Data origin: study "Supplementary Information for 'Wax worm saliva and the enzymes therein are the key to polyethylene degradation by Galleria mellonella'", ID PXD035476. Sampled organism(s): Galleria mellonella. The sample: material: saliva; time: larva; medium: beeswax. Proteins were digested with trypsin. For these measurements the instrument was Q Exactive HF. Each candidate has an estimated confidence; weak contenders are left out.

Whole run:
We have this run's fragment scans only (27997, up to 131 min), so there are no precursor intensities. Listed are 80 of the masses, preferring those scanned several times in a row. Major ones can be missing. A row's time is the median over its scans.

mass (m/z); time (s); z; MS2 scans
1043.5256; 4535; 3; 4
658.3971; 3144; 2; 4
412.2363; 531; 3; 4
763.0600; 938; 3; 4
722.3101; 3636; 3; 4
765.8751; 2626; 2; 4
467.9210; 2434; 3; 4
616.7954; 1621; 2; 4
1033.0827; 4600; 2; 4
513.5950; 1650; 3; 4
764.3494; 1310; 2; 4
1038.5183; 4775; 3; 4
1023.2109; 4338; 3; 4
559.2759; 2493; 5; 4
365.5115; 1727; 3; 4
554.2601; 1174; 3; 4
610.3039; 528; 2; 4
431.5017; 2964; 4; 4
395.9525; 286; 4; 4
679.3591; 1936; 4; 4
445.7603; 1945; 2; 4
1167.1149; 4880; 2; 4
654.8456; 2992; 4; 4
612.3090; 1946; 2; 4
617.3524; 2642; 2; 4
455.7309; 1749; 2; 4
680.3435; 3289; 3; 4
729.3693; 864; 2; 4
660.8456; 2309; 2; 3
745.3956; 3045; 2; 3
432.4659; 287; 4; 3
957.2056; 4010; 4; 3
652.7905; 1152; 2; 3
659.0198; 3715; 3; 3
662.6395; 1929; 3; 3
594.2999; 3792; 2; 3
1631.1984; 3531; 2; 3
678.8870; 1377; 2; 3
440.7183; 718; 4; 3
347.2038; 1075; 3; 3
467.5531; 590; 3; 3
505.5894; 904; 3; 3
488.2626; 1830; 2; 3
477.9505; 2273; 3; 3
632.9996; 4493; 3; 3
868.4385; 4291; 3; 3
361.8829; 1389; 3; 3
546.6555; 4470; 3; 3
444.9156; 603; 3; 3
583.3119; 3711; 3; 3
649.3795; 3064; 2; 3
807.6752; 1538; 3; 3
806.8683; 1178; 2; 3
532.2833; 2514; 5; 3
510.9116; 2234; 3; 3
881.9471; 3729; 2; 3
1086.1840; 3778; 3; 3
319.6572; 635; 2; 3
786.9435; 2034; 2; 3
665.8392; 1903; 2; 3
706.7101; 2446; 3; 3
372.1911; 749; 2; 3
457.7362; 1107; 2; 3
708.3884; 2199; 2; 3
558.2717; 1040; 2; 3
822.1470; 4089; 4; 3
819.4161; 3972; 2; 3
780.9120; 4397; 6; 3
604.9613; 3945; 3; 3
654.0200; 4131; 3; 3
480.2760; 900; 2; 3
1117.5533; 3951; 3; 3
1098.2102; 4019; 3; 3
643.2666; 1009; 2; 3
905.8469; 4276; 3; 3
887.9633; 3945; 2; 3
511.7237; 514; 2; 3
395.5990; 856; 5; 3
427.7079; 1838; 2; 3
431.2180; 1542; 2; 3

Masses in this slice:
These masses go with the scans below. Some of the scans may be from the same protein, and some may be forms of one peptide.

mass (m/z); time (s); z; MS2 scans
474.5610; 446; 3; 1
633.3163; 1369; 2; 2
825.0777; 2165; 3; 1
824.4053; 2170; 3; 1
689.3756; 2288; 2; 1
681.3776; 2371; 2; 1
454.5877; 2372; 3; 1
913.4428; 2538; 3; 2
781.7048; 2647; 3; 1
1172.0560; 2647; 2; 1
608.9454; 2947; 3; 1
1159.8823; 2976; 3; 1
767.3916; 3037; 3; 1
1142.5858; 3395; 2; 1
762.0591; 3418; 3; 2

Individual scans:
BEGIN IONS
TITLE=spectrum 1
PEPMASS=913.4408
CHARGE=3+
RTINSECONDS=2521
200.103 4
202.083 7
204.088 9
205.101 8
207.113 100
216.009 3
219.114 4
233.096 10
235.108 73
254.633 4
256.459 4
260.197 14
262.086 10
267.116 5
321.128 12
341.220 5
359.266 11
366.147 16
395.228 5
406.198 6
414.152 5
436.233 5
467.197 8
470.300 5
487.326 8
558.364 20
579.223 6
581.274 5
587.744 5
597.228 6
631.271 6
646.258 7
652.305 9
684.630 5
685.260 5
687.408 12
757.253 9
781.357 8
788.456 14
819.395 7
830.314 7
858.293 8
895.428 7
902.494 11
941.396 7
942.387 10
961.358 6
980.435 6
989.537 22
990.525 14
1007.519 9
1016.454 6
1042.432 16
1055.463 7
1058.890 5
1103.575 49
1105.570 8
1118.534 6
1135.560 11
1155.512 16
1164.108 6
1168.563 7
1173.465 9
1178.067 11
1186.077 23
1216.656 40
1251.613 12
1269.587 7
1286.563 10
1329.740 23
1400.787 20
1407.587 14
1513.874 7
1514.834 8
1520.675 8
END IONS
What it could be: {"AYMTC(+57.02)ESEGGHLAIINSNTEAQVLK picked at isotope +2": 0.99}
From: Uncharacterized protein LOC113523409 (LOC113523409, A0ABM3N6Z2)
Assignments: int AQ (200.103); int NS (202.083); int MT-CO (205.101); a2 (207.113); int MT (233.096); b2 (235.108); y2 (260.197); int TC(+57.02) (262.086); int IIN (341.220); y3 (359.266); b3 (366.147); b4 (467.197); y4-NH3 (470.300); y4 (487.326); y5 (558.364); y6 (687.408); y7 (788.456); y8 (902.494); y9 (989.537); b19-H2O^2 (1016.454); y10 (1103.575); y21^2 (1135.560); y22^2 (1186.077); y11 (1216.656); y23^2 (1251.613); y12 (1329.740); y13 (1400.787); b13 (1407.587); y14 (1513.874); b14 (1520.675)

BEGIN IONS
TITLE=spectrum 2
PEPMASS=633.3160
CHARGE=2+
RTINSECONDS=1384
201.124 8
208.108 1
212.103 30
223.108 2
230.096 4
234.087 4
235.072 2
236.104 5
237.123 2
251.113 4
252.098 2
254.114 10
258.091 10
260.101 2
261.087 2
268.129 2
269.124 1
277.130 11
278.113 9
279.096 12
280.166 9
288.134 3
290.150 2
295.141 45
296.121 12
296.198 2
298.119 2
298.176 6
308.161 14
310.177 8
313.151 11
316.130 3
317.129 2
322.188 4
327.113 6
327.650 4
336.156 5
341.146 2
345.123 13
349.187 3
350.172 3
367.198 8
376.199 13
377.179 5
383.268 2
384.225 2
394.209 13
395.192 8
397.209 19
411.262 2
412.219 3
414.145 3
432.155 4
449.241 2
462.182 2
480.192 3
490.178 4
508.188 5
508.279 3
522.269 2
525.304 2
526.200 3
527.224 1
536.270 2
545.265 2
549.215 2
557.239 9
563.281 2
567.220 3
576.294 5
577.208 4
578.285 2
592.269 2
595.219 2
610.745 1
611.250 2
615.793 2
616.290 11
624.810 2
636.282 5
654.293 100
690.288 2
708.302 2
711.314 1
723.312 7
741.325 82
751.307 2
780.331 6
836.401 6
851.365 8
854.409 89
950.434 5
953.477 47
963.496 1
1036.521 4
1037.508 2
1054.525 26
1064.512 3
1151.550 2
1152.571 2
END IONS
What it could be: {"NPTVLSPC(+57.02)SYK": 0.99}
From: Uncharacterized protein LOC113523409 (LOC113523409, A0ABM3N6Z2)
Assignments: int TV (201.124); b2 (212.103); int PC(+57.02)-CO (230.096); int PC(+57.02) (258.091); int PTV-H2O (280.166); b3-H2O (295.141); b3-NH3 (296.121); int PTV (298.176); y2 (310.177); b3 (313.151); int SPC(+57.02)-H2O (327.113); y5^2 (327.650); int SPC(+57.02) (345.123); a4 (384.225); b4-H2O (394.209); b4-NH3 (395.192); y3 (397.209); int PTVL (411.262); b4 (412.219); int SPC(+57.02)S (432.155); int PC(+57.02)SY (508.188); b5-NH3 (508.279); b5 (525.304); y4 (557.239); y10^2 (576.294); y5-H2O (636.282); y5 (654.293); y6-H2O (723.312); y6 (741.325); y7-H2O (836.401); y7 (854.409); y8 (953.477); y9-H2O (1036.521); y9-NH3 (1037.508); y9 (1054.525)

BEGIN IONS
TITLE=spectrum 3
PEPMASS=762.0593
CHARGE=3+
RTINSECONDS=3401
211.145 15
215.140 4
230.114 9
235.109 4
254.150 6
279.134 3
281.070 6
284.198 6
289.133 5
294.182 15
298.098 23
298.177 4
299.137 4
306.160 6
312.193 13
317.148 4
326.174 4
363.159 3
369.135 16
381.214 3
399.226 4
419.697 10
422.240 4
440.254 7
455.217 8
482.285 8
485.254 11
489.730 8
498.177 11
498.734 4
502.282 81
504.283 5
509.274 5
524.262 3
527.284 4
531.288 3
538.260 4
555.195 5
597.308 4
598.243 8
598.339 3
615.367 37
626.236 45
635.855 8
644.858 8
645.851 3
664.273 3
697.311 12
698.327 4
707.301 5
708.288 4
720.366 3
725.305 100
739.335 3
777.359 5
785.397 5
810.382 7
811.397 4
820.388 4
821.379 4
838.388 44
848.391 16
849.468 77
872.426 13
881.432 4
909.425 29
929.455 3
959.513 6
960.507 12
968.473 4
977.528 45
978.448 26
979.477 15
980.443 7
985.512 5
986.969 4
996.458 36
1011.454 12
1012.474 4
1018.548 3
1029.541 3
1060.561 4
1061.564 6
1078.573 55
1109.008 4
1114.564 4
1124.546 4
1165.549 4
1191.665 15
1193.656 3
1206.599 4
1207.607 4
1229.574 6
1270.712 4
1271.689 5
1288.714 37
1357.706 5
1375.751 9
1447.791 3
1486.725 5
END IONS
What it could be: {"C(+57.02)HAEGAVLASPLTQSFLPVMR": 0.99}
From: Uncharacterized protein LOC113523409 (LOC113523409, A0ABM3N6Z2)
Assignments: int PL (211.145); int LT (215.140); int TQ (230.114); int SF (235.109); int AVL (284.198); y2-NH3 (289.133); int PLT-H2O (294.182); b2 (298.098); int SPL (298.177); int TQS-H2O (299.137); y2 (306.160); int PLT (312.193); int TQS (317.148); b7^2 (363.159); b3 (369.135); int SPLT (399.226); b8^2 (419.697); int PLTQ (440.254); b9^2 (455.217); y4-NH3 (485.254); b10-H2O^2 (489.730); b4 (498.177); b10^2 (498.734); y4 (502.282); int PLTQS (527.284); b11-H2O^2 (538.260); b5 (555.195); a6 (598.243); y5-NH3 (598.339); y5 (615.367); b6 (626.236); y11-H2O^2 (635.855); y11^2 (644.858); a7 (697.311); b7-H2O (707.301); b7 (725.305); b8 (838.388); y7 (849.468); a9 (881.432); b9 (909.425); y8-H2O (959.513); y8-NH3 (960.507); y8 (977.528); b10-H2O (978.448); b10 (996.458); y9-H2O (1060.561); y9 (1078.573); y10 (1191.665); b12 (1206.599); b12 M+1 (1207.607); y11-H2O (1270.712); y11-NH3 (1271.689); y11 (1288.714); y12 (1375.751)

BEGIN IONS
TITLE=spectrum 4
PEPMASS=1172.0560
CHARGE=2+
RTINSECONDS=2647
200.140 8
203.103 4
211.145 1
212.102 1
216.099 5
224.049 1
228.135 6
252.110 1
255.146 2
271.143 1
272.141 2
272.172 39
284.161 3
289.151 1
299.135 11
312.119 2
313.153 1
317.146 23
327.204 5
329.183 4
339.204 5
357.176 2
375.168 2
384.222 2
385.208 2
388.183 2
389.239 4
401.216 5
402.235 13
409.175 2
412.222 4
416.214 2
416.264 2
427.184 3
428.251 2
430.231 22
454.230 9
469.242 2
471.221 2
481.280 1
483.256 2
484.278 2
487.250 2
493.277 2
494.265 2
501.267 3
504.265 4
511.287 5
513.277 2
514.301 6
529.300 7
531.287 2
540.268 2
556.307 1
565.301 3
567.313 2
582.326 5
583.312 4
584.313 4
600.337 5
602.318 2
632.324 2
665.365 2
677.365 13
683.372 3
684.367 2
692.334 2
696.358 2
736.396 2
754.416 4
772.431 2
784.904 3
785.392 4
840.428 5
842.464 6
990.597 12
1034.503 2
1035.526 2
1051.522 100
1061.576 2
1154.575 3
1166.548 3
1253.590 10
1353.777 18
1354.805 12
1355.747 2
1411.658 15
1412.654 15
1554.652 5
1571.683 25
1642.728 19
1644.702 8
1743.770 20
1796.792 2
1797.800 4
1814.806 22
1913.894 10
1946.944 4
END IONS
What it could be: {"TTNIVATAC(+57.02)GTSDPNYYLEPR": 0.99}
From: Uncharacterized protein LOC113523409 (LOC113523409, A0ABM3N6Z2)
Assignments: int NI-CO (200.140); b2 (203.103); int PN (212.102); int TN (216.099); int NI (228.135); y2-NH3 (255.146); y2 (272.172); a3 (289.151); b3-H2O (299.135); b3 (317.146); int NIV (327.204); int TNI (329.183); int PNY (375.168); y3 (401.216); a4 (402.235); b4-H2O (412.222); int TNIV (428.251); b4 (430.231); b5-H2O (511.287); y4 (514.301); b5 (529.300); b6-H2O (582.326); b6-NH3 (583.312); b6 (600.337); y5 (677.365); b7-H2O (683.372); b8-H2O (754.416); y6 (840.428); y8-NH3 (1034.503); y8 (1051.522); y9 (1166.548); y10 (1253.590); y12 (1411.658); y12 M+1 (1412.654); y13-NH3 (1554.652); y13 (1571.683); y14 (1642.728); y15 (1743.770); y16-H2O (1796.792); y16-H2O M+1 (1797.800); y16 (1814.806)

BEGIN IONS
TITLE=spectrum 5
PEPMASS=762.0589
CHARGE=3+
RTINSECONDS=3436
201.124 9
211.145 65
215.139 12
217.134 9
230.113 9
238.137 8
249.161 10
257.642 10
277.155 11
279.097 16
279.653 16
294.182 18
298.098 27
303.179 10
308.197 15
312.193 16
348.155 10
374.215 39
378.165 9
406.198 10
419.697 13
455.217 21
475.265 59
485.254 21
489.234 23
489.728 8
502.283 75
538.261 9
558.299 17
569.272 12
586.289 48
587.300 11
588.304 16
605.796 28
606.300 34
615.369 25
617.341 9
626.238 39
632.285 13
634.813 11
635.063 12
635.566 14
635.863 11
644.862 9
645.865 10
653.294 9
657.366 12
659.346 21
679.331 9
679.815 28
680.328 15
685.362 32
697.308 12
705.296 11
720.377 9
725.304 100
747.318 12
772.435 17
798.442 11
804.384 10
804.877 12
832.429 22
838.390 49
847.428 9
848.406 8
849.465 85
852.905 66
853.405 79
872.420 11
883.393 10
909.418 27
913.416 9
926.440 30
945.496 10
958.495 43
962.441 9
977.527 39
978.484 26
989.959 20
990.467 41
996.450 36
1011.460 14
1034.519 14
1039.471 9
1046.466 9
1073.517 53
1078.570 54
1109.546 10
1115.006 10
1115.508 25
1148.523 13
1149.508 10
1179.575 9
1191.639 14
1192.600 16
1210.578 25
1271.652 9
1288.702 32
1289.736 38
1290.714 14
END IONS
Same precursor as scan 3. The peaks in common include scan 3's y4, y5, y7, y8, y9, y10, y11 and y11^2.
What it could be: {"C(+57.02)HAEGAVLASPLTQSFLPVMR": 0.99}
From: Uncharacterized protein LOC113523409 (LOC113523409, A0ABM3N6Z2)
Assignments: int PLT-H2O (294.182); b2 (298.098); int PLT (312.193); b8^2 (419.697); b9^2 (455.217); y4-NH3 (485.254); b10-H2O^2 (489.728); y4 (502.283); b11-H2O^2 (538.261); y5 (615.369); b6 (626.238); y11-H2O^2 (635.863); y11^2 (644.862); a7 (697.308); b7 (725.304); y7-NH3 (832.429); b8 (838.390); y7 (849.465); b9 (909.418); y8 (977.527); b10 (996.450); y9 (1078.570); y10 (1191.639); y11 (1288.702)

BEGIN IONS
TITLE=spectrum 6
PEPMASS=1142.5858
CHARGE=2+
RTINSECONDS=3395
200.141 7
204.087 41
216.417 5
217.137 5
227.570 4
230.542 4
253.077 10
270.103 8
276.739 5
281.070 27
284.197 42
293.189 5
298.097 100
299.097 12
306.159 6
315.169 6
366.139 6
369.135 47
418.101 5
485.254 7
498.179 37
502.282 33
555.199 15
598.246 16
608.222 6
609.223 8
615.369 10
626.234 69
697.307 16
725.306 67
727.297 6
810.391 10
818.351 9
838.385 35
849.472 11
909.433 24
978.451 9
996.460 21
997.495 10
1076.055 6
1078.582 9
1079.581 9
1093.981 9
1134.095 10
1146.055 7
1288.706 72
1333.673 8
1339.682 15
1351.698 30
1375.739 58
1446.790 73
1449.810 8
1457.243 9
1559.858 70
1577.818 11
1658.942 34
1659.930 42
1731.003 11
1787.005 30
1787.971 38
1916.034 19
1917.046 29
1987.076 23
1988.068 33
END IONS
Same neutral mass as scan 3, at another charge and at about the same time. The peaks in common include that scan's b10, y2, y4, y5, y7, y9, y11 and y12.
What it could be: {"C(+57.02)HAEGAVLASPLTQSFLPVMR": 0.99}
From: Uncharacterized protein LOC113523409 (LOC113523409, A0ABM3N6Z2)
Assignments: a2 (270.103); int AVL (284.197); b2 (298.097); y2 (306.159); b3 (369.135); y4-NH3 (485.254); b4 (498.179); y4 (502.282); b5 (555.199); a6 (598.246); b6-H2O (608.222); y5 (615.369); b6 (626.234); a7 (697.307); b7 (725.306); a8 (810.391); b8 (838.385); y7 (849.472); b9 (909.433); b10-H2O (978.451); b10 (996.460); y9 (1078.582); y9 M+1 (1079.581); y11 (1288.706); y12 (1375.739); y13 (1446.790); y14 (1559.858); y15 (1658.942); y17 (1787.005); y18 (1916.034); y18 M+1 (1917.046); y19 (1987.076); y19 M+1 (1988.068)

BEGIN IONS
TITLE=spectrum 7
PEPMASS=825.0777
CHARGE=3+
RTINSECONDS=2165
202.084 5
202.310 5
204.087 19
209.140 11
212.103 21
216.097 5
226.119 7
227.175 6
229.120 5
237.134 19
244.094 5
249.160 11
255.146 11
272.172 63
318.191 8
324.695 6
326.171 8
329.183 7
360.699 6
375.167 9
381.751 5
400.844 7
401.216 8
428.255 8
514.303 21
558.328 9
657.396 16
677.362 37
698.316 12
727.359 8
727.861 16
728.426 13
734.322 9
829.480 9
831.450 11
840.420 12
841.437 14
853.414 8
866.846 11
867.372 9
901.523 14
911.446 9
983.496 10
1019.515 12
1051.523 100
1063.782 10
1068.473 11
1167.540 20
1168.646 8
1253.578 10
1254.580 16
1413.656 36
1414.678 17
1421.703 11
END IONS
What it could be: {"KTTNIVATAC(+57.02)GTSDPNYYLEPR picked at isotope +2": 0.90}
From: Uncharacterized protein LOC113523409 (LOC113523409, A0ABM3N6Z2)
Assignments: int PN (212.103); int TN (216.097); y2-NH3 (255.146); y2 (272.172); int TNI (329.183); int PNY (375.167); y3 (401.216); int TNIV (428.255); y4 (514.303); b5 (558.328); b6 (657.396); y5 (677.362); b7 (728.426); b8 (829.480); y6 (840.420); y8 (1051.523); y10 (1253.578); y10 M+1 (1254.580)

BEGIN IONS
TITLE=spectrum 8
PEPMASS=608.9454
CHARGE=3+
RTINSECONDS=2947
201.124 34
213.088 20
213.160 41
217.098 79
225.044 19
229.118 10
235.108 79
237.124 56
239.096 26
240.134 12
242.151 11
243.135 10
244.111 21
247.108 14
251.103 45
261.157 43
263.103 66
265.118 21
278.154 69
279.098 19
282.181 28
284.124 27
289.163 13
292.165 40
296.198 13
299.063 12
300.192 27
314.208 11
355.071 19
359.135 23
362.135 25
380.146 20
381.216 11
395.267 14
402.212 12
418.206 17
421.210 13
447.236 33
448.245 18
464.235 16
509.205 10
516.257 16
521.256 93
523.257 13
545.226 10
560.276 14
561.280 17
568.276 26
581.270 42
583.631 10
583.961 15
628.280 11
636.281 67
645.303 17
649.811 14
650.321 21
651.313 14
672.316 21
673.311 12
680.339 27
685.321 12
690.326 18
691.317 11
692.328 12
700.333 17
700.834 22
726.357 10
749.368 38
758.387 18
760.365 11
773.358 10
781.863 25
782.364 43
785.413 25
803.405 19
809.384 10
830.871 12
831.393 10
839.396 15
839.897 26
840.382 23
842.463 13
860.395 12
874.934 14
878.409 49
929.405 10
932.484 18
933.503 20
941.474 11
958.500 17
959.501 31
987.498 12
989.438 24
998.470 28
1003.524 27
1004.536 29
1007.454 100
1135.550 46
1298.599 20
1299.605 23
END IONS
What it could be: {"FDYTYKEEIDGWMK": 0.99}
From: Uncharacterized protein LOC113523409 (LOC113523409, A0ABM3N6Z2)
Assignments: a2 (235.108); b2 (263.103); y2 (278.154); int DGW (359.135); int DYT-H2O (362.135); int DYT (380.146); int YKE (421.210); y3 (464.235); b4-H2O (509.205); y4 (521.256); y9^2 (568.276); y5 (636.281); y10^2 (649.811); y11^2 (700.333); y11^2 M+1 (700.834); y6 (749.368); y12-NH3^2 (773.358); y12^2 (781.863); y12^2 M+1 (782.364); y13-NH3^2 (830.871); y7-H2O (860.395); y7 (878.409); b7-H2O (929.405); y8-H2O (989.438); y8 (1007.454); y9 (1135.550); y10 (1298.599); y10 M+1 (1299.605)

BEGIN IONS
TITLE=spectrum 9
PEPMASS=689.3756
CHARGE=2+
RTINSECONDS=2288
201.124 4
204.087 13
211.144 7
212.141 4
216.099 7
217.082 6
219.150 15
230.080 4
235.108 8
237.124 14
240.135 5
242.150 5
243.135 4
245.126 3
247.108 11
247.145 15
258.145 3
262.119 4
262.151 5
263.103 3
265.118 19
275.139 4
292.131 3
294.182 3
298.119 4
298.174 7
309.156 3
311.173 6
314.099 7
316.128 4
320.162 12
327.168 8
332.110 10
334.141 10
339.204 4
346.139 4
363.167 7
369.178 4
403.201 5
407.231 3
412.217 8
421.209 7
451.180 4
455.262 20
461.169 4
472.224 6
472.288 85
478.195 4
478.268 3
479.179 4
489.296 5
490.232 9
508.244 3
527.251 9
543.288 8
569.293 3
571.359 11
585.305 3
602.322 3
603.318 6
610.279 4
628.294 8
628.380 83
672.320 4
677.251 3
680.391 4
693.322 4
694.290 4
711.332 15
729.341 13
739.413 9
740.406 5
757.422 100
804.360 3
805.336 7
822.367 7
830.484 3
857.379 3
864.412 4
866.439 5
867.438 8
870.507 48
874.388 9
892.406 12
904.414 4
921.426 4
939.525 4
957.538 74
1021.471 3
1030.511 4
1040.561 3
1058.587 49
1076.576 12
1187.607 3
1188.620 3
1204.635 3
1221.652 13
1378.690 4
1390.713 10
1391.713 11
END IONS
What it could be: {"GVYTSIEGVPLSR": 0.99}
From: a variant or close relative of Uncharacterized protein LOC113523409 (LOC113523409, A0ABM3N6Z2)
Assignments: int SI (201.124); int PL (211.144); int YT-CO (237.124); int IE (243.135); y2-NH3 (245.126); int YT-H2O (247.108); y2 (262.151); int YT (265.118); int PLS (298.174); b3 (320.162); b4-H2O (403.201); b4 (421.209); y4-NH3 (455.262); y4 (472.288); b5-H2O (490.232); b5 (508.244); y5 (571.359); y11-H2O^2 (602.322); b6-H2O (603.318); y6 (628.380); y7-H2O (739.413); y7 (757.422); y8 (870.507); y9-H2O (939.525); y9 (957.538); y10 (1058.587); y11-NH3 (1204.635); y11 (1221.652)

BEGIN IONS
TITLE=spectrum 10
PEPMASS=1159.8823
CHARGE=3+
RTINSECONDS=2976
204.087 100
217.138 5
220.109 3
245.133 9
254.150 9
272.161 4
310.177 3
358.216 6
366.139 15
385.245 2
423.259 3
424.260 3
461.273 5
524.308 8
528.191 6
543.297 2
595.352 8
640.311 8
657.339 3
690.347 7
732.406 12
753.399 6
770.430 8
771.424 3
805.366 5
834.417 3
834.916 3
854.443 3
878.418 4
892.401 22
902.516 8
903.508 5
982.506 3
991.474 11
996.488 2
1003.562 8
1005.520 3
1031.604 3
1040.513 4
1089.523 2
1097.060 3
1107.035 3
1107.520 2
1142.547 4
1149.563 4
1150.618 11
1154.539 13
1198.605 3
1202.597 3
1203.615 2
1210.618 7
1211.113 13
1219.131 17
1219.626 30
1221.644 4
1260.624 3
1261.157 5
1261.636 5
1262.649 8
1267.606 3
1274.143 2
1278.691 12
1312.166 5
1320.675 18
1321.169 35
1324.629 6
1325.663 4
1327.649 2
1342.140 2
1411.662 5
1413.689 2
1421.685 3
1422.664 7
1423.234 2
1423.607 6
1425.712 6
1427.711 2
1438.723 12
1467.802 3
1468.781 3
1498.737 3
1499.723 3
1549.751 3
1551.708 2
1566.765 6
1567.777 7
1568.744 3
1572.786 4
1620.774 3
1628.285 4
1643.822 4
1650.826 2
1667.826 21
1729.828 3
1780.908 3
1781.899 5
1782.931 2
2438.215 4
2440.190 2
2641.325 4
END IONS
What it could be: {"LMLANNITQC(+57.02)GAFTGIHATLYK with an N-glycan of about 1038 Da, composition not settled, taking the precursor as the M+2 isotope peak": 0.90}
From: Uncharacterized protein LOC113523409 (LOC113523409, A0ABM3N6Z2)
Assignments: HexNAc oxonium (204.087); a2 (217.138); b2 (245.133); int TGI-H2O (254.150); int TGI (272.161); y2 (310.177); b3 (358.216); HexHexNAc oxonium (366.139); y3 (423.259); y4 (524.308); Hex2HexNAc oxonium (528.191); b5 (543.297); y5 (595.352); b6-NH3 (640.311); b6 (657.339); y6 (732.406); b7-NH3 (753.399); b7 (770.430); y15^2 (834.417); y15^2 M+1 (834.916); b8-NH3 (854.443); y8 (902.516); b9-NH3 (982.506); y18-NH3^2 (996.488); y9 (1003.562); y19^2 (1040.513); y20^2 (1097.060); b10-NH3 (1142.547); y10 (1150.618); Y0^2 (1219.131); Y0^2 M+1 (1219.626); y12 (1278.691); Y1^2 (1320.675); Y1^2 M+1 (1321.169); y13-NH3 (1421.685); y13 (1438.723); y14-NH3 (1549.751); y14 (1566.765); y14 M+1 (1567.777); y15 (1667.826); y16 (1780.908); y16 M+1 (1781.899)

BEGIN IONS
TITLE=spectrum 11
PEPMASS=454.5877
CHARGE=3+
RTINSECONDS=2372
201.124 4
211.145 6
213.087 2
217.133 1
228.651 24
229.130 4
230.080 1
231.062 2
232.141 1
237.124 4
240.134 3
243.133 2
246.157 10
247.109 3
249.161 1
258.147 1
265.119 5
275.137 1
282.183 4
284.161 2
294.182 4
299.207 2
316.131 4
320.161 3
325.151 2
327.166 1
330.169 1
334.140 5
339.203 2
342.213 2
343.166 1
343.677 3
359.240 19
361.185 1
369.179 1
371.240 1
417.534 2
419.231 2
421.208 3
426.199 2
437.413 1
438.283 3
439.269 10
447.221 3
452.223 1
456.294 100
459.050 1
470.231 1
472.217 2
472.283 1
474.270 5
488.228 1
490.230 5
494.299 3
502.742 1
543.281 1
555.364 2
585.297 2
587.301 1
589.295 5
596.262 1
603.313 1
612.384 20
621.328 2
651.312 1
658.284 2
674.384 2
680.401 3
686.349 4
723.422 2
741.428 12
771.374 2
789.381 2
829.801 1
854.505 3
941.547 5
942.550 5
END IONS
What it could be: {"GVYTSIEGVPLAR": 0.99}
From: Uncharacterized protein LOC113523409 (LOC113523409, A0ABM3N6Z2)
Assignments: int SI (201.124); int PL (211.145); y4^2 (228.651); y2-NH3 (229.130); int YT-CO (237.124); int IE (243.133); y2 (246.157); int YT-H2O (247.109); int YT (265.119); int PLA (282.183); b3 (320.161); int SIE (330.169); y3-NH3 (342.213); y3 (359.240); b4 (421.208); y4-H2O (438.283); y4-NH3 (439.269); y4 (456.294); b5-H2O (490.230); y5 (555.364); b6-H2O (603.313); y6 (612.384); b6 (621.328); y7-H2O (723.422); y7 (741.428); b8-H2O (789.381); y8 (854.505); y9 (941.547); y9 M+1 (942.550)

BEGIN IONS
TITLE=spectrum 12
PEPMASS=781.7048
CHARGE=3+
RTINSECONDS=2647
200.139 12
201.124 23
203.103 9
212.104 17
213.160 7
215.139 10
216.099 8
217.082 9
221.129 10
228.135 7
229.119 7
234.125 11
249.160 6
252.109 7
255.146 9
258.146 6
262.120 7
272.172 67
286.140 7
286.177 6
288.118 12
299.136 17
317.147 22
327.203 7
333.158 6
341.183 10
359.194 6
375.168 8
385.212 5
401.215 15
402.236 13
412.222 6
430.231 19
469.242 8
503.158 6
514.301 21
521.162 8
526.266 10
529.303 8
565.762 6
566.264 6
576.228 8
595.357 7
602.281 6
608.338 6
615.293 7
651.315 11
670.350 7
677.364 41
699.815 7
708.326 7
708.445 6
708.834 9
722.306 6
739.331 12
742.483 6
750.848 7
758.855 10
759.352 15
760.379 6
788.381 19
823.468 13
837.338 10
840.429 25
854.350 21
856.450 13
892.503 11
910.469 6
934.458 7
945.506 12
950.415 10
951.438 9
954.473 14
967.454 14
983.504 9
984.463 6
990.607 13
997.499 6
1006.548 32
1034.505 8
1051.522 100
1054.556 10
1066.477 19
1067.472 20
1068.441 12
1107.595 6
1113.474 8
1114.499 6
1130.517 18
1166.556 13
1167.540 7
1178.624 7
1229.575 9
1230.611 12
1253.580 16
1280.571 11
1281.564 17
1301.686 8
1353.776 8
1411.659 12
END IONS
Same neutral mass as scan 4, at another charge and at about the same time. Recurring here: that scan's y3, y4, y5, y6, y8, y9, y10 and y12.
What it could be: {"TTNIVATAC(+57.02)GTSDPNYYLEPR": 0.99}
From: Uncharacterized protein LOC113523409 (LOC113523409, A0ABM3N6Z2)
Assignments: b2 (203.103); y2-NH3 (255.146); y2 (272.172); b3-H2O (299.136); b3 (317.147); int NIV (327.203); int PNY (375.168); y3 (401.215); a4 (402.236); b4-H2O (412.222); b4 (430.231); y4 (514.301); y8^2 (526.266); b5 (529.303); int PNYYL (651.315); y5 (677.364); y6 (840.429); y7 (954.473); y8-NH3 (1034.505); y8 (1051.522); y9 (1166.556); y10 (1253.580); y12 (1411.659)

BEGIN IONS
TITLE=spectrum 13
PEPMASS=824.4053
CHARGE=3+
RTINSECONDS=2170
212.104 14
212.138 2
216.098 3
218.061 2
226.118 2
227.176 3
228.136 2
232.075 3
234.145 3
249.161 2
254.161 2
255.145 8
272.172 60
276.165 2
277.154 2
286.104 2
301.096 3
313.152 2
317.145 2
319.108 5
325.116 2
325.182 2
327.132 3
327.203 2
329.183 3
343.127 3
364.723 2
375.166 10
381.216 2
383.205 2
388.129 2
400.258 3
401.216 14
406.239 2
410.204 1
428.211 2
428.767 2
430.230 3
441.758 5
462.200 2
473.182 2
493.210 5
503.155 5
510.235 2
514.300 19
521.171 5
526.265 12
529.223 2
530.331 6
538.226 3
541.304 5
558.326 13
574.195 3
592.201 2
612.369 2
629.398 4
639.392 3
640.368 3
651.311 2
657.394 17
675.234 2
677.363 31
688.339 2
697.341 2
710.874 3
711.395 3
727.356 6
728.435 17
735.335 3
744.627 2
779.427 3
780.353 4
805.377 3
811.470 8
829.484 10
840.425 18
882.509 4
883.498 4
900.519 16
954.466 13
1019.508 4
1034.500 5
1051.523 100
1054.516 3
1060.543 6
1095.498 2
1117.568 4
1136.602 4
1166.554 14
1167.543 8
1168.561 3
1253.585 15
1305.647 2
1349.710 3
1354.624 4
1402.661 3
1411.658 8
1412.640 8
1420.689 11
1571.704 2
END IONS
Against scan 4, the neutral mass is about 128.10 Da heavier. The peaks in common include scan 4's y4, y5, y6, y8, y9, y10, y12 and y13. Moved by the same mass: that scan's b4 to 558.326 (b5 here), b5 to 657.394 (b6 here), b6 to 728.435 (b7 here).
What it could be: {"KTTNIVATAC(+57.02)GTSDPNYYLEPR": 0.99}
From: Uncharacterized protein LOC113523409 (LOC113523409, A0ABM3N6Z2)
Assignments: int PN (212.104); b2-H2O (212.138); int TN (216.098); int C(+57.02)G (218.061); int NI (228.136); int AC(+57.02) (232.075); int YL-CO (249.161); y2-H2O (254.161); y2-NH3 (255.145); y2 (272.172); int YL (277.154); int C(+57.02)GT-H2O (301.096); int TTN (317.145); int C(+57.02)GT (319.108); int YY (327.132); int NIV (327.203); int TNI (329.183); b7^2 (364.723); int PNY (375.166); y3-H2O (383.205); y3 (401.216); b8-H2O^2 (406.239); b4-NH3 (428.211); int TTNI (430.230); b9-H2O^2 (441.758); y4 (514.300); y8^2 (526.265); a5 (530.331); b5-NH3 (541.304); b5 (558.326); a6 (629.398); b6-H2O (639.392); b6-NH3 (640.368); int PNYYL (651.311); b6 (657.394); y5 (677.363); b7-NH3 (711.395); b7 (728.435); int PNYYLE (780.353); b8-H2O (811.470); b8 (829.484); y6 (840.425); b9-H2O (882.509); b9-NH3 (883.498); b9 (900.519); y7 (954.466); y8-NH3 (1034.500); y8 (1051.523); b10 (1060.543); b11 (1117.568); y9 (1166.554); y10 (1253.585); b13 (1305.647); y11 (1354.624); b14-H2O (1402.661); y12 (1411.658); b14 (1420.689); y13 (1571.704)

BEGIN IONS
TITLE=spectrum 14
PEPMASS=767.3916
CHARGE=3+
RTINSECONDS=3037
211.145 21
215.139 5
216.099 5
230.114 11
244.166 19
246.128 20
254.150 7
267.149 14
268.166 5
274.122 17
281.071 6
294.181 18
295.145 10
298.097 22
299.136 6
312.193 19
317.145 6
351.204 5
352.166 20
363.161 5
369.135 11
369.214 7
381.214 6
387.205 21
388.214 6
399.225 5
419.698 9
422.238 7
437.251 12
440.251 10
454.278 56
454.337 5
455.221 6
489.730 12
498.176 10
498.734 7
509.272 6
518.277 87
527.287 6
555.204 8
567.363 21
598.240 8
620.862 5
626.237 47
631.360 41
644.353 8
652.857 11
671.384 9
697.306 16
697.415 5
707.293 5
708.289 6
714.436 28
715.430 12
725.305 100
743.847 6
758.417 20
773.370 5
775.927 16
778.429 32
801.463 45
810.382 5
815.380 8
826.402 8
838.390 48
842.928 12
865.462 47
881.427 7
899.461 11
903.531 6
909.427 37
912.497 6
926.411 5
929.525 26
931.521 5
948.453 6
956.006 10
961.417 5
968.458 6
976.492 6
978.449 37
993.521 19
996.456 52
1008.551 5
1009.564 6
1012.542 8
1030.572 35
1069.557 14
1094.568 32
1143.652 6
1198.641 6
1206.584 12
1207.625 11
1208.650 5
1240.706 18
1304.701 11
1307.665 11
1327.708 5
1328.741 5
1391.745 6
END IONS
Against scan 6, the neutral mass is about 16.00 Da heavier. Shared peaks include that scan's b3, b4, b5, b6, b7, b8, b9 and b10. Shifted by that mass: that scan's y4 to 518.277, y5 to 631.360, y7 to 865.462, y9 to 1094.568, y11 to 1304.701.
What it could be: {"C(+57.02)HAEGAVLASPLTQSFLPVM(+15.99)R": 0.99}
From: Uncharacterized protein LOC113523409 (LOC113523409, A0ABM3N6Z2)
Assignments: int PL (211.145); int LT (215.139); int QS (216.099); int TQ (230.114); int PLT-H2O (294.181); b2 (298.097); int TQS-H2O (299.136); int PLT (312.193); int TQS (317.145); b3 (369.135); int LASP (369.214); int SPLT (399.225); b8^2 (419.698); int PLTQ (440.251); y4-CH4SO (454.278); b9^2 (455.221); b10-H2O^2 (489.730); b4 (498.176); b10^2 (498.734); y4 (518.277); int PLTQS (527.287); b5 (555.204); y5-CH4SO (567.363); a6 (598.240); y11-CH4SO^2 (620.862); b6 (626.237); y5 (631.360); y11^2 (652.857); a7 (697.306); b7-H2O (707.293); y6-CH4SO (714.436); b7 (725.305); y6 (778.429); y7-CH4SO (801.463); b16-H2O^2 (826.402); b8 (838.390); y7 (865.462); a9 (881.427); b9 (909.427); y8-CH4SO (929.525); a10 (968.458); y8-NH3 (976.492); b10-H2O (978.449); y8 (993.521); b10 (996.456); y9-CH4SO (1030.572); y9 (1094.568); y10-CH4SO (1143.652); y11-CH4SO (1240.706); y11 (1304.701); y12 (1391.745)

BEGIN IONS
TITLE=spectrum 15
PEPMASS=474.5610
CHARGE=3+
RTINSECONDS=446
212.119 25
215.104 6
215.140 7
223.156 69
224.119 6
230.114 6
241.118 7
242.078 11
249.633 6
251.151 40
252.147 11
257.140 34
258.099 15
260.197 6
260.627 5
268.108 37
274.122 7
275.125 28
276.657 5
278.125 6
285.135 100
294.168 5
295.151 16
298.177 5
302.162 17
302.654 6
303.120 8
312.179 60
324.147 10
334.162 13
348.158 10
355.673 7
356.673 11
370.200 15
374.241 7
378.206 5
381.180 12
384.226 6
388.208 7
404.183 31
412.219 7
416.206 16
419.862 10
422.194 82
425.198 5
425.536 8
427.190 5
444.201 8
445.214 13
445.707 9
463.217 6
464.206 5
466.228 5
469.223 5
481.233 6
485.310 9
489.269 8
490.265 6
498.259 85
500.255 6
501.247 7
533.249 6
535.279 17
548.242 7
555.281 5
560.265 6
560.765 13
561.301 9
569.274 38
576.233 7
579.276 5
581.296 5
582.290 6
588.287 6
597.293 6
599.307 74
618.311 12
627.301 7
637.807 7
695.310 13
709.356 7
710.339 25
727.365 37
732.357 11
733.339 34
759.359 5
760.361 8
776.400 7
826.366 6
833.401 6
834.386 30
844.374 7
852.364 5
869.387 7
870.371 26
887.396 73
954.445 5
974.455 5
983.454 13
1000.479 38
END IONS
What it could be: {"FHHIC(+57.02)QTWHR": 0.99}
From: Uncharacterized protein LOC113523409 (LOC113523409, A0ABM3N6Z2)
Assignments: int HI-CO (223.156); int QT (230.114); y3-NH3^2 (241.118); y3^2 (249.633); int HI (251.151); a2 (257.140); int IC(+57.02) (274.122); int HH (275.125); b2 (285.135); y2-H2O (294.168); y2-NH3 (295.151); y2 (312.179); int WH (324.147); b5^2 (348.158); y5-NH3^2 (355.673); int HHI (388.208); b3-H2O (404.183); b3 (422.194); y9^3 (425.536); y6^2 (444.201); y3-NH3 (481.233); y3 (498.259); b4 (535.279); int HHIC(+57.02) (548.242); y8-H2O^2 (560.265); y8-NH3^2 (560.765); y8^2 (569.274); y4-H2O (581.296); y4 (599.307); y9^2 (637.807); b5 (695.310); y5-H2O (709.356); y5-NH3 (710.339); y5 (727.365); y6-H2O (869.387); y6-NH3 (870.371); y6 (887.396); y7-NH3 (983.454); y7 (1000.479)

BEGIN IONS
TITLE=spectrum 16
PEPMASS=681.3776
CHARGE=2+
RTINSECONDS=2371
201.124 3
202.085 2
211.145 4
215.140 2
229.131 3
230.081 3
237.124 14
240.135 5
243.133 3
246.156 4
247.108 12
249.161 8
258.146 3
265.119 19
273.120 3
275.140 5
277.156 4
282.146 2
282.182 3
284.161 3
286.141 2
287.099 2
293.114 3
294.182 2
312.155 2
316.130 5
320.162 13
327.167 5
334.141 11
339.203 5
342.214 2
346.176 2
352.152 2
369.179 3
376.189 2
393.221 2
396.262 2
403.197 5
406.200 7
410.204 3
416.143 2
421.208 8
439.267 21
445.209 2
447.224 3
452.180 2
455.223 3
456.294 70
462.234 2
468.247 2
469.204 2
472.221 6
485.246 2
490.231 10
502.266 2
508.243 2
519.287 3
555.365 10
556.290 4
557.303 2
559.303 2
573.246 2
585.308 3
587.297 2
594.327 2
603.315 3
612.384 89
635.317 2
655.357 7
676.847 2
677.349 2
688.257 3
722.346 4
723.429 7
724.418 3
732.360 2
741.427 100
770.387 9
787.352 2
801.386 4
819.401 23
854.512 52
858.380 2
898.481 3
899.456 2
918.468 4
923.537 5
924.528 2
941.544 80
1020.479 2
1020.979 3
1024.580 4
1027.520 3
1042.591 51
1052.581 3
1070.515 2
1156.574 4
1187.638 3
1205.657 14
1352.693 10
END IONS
The same neutral mass as scan 11, in a different charge state and at about the same time. The peaks in common include scan 11's b4, y2, y4, y5, y6, y7, y8 and y9.
What it could be: {"GVYTSIEGVPLAR": 0.99}
From: Uncharacterized protein LOC113523409 (LOC113523409, A0ABM3N6Z2)
Assignments: int SI (201.124); int PL (211.145); int IE-CO (215.140); y2-NH3 (229.131); int YT-CO (237.124); int IE (243.133); y2 (246.156); int YT-H2O (247.108); int YT (265.119); int PLA (282.182); int EGV (286.141); b3 (320.162); int YTS-H2O (334.141); y3-NH3 (342.214); int YTS (352.152); b4-H2O (403.197); b4 (421.208); y4-NH3 (439.267); y4 (456.294); b5-H2O (490.231); b5 (508.243); y5 (555.365); y11-H2O^2 (594.327); b6-H2O (603.315); y6 (612.384); b7-H2O (732.360); y7 (741.427); y8 (854.512); y9-H2O (923.537); y9 (941.544); y10-H2O (1024.580); y10 (1042.591); b12 (1187.638); y11 (1205.657)

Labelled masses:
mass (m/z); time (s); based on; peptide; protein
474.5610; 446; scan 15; FHHIC(+57.02)QTWHR; Uncharacterized protein LOC113523409 (A0ABM3N6Z2)
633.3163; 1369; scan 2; NPTVLSPC(+57.02)SYK; Uncharacterized protein LOC113523409 (A0ABM3N6Z2)
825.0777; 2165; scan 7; KTTNIVATAC(+57.02)GTSDPNYYLEPR picked at isotope +2; Uncharacterized protein LOC113523409 (A0ABM3N6Z2)
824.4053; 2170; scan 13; KTTNIVATAC(+57.02)GTSDPNYYLEPR; Uncharacterized protein LOC113523409 (A0ABM3N6Z2)
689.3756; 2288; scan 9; GVYTSIEGVPLSR; a variant or close relative of Uncharacterized protein LOC113523409 (A0ABM3N6Z2)
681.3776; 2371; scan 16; GVYTSIEGVPLAR; Uncharacterized protein LOC113523409 (A0ABM3N6Z2)
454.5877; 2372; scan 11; GVYTSIEGVPLAR; Uncharacterized protein LOC113523409 (A0ABM3N6Z2)
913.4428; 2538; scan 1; AYMTC(+57.02)ESEGGHLAIINSNTEAQVLK picked at isotope +2; Uncharacterized protein LOC113523409 (A0ABM3N6Z2)
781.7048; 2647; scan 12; TTNIVATAC(+57.02)GTSDPNYYLEPR; Uncharacterized protein LOC113523409 (A0ABM3N6Z2)
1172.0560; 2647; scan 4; TTNIVATAC(+57.02)GTSDPNYYLEPR; Uncharacterized protein LOC113523409 (A0ABM3N6Z2)
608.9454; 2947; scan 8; FDYTYKEEIDGWMK; Uncharacterized protein LOC113523409 (A0ABM3N6Z2)
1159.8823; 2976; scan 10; LMLANNITQC(+57.02)GAFTGIHATLYK, glycosylated (about 1038 Da of glycan, composition uncertain), taking the precursor as the M+2 isotope peak; Uncharacterized protein LOC113523409 (A0ABM3N6Z2)
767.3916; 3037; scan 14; C(+57.02)HAEGAVLASPLTQSFLPVM(+15.99)R; Uncharacterized protein LOC113523409 (A0ABM3N6Z2)
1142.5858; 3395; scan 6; C(+57.02)HAEGAVLASPLTQSFLPVMR; Uncharacterized protein LOC113523409 (A0ABM3N6Z2)
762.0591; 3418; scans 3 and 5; C(+57.02)HAEGAVLASPLTQSFLPVMR; Uncharacterized protein LOC113523409 (A0ABM3N6Z2)

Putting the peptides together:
- Scans 1, 2, 3, 4, 5, 6, 7, 8, 9, 10, 11, 12, 13, 14, 15 and 16: 10 peptides of Uncharacterized protein LOC113523409 (LOC113523409, A0ABM3N6Z2) or of its close relatives.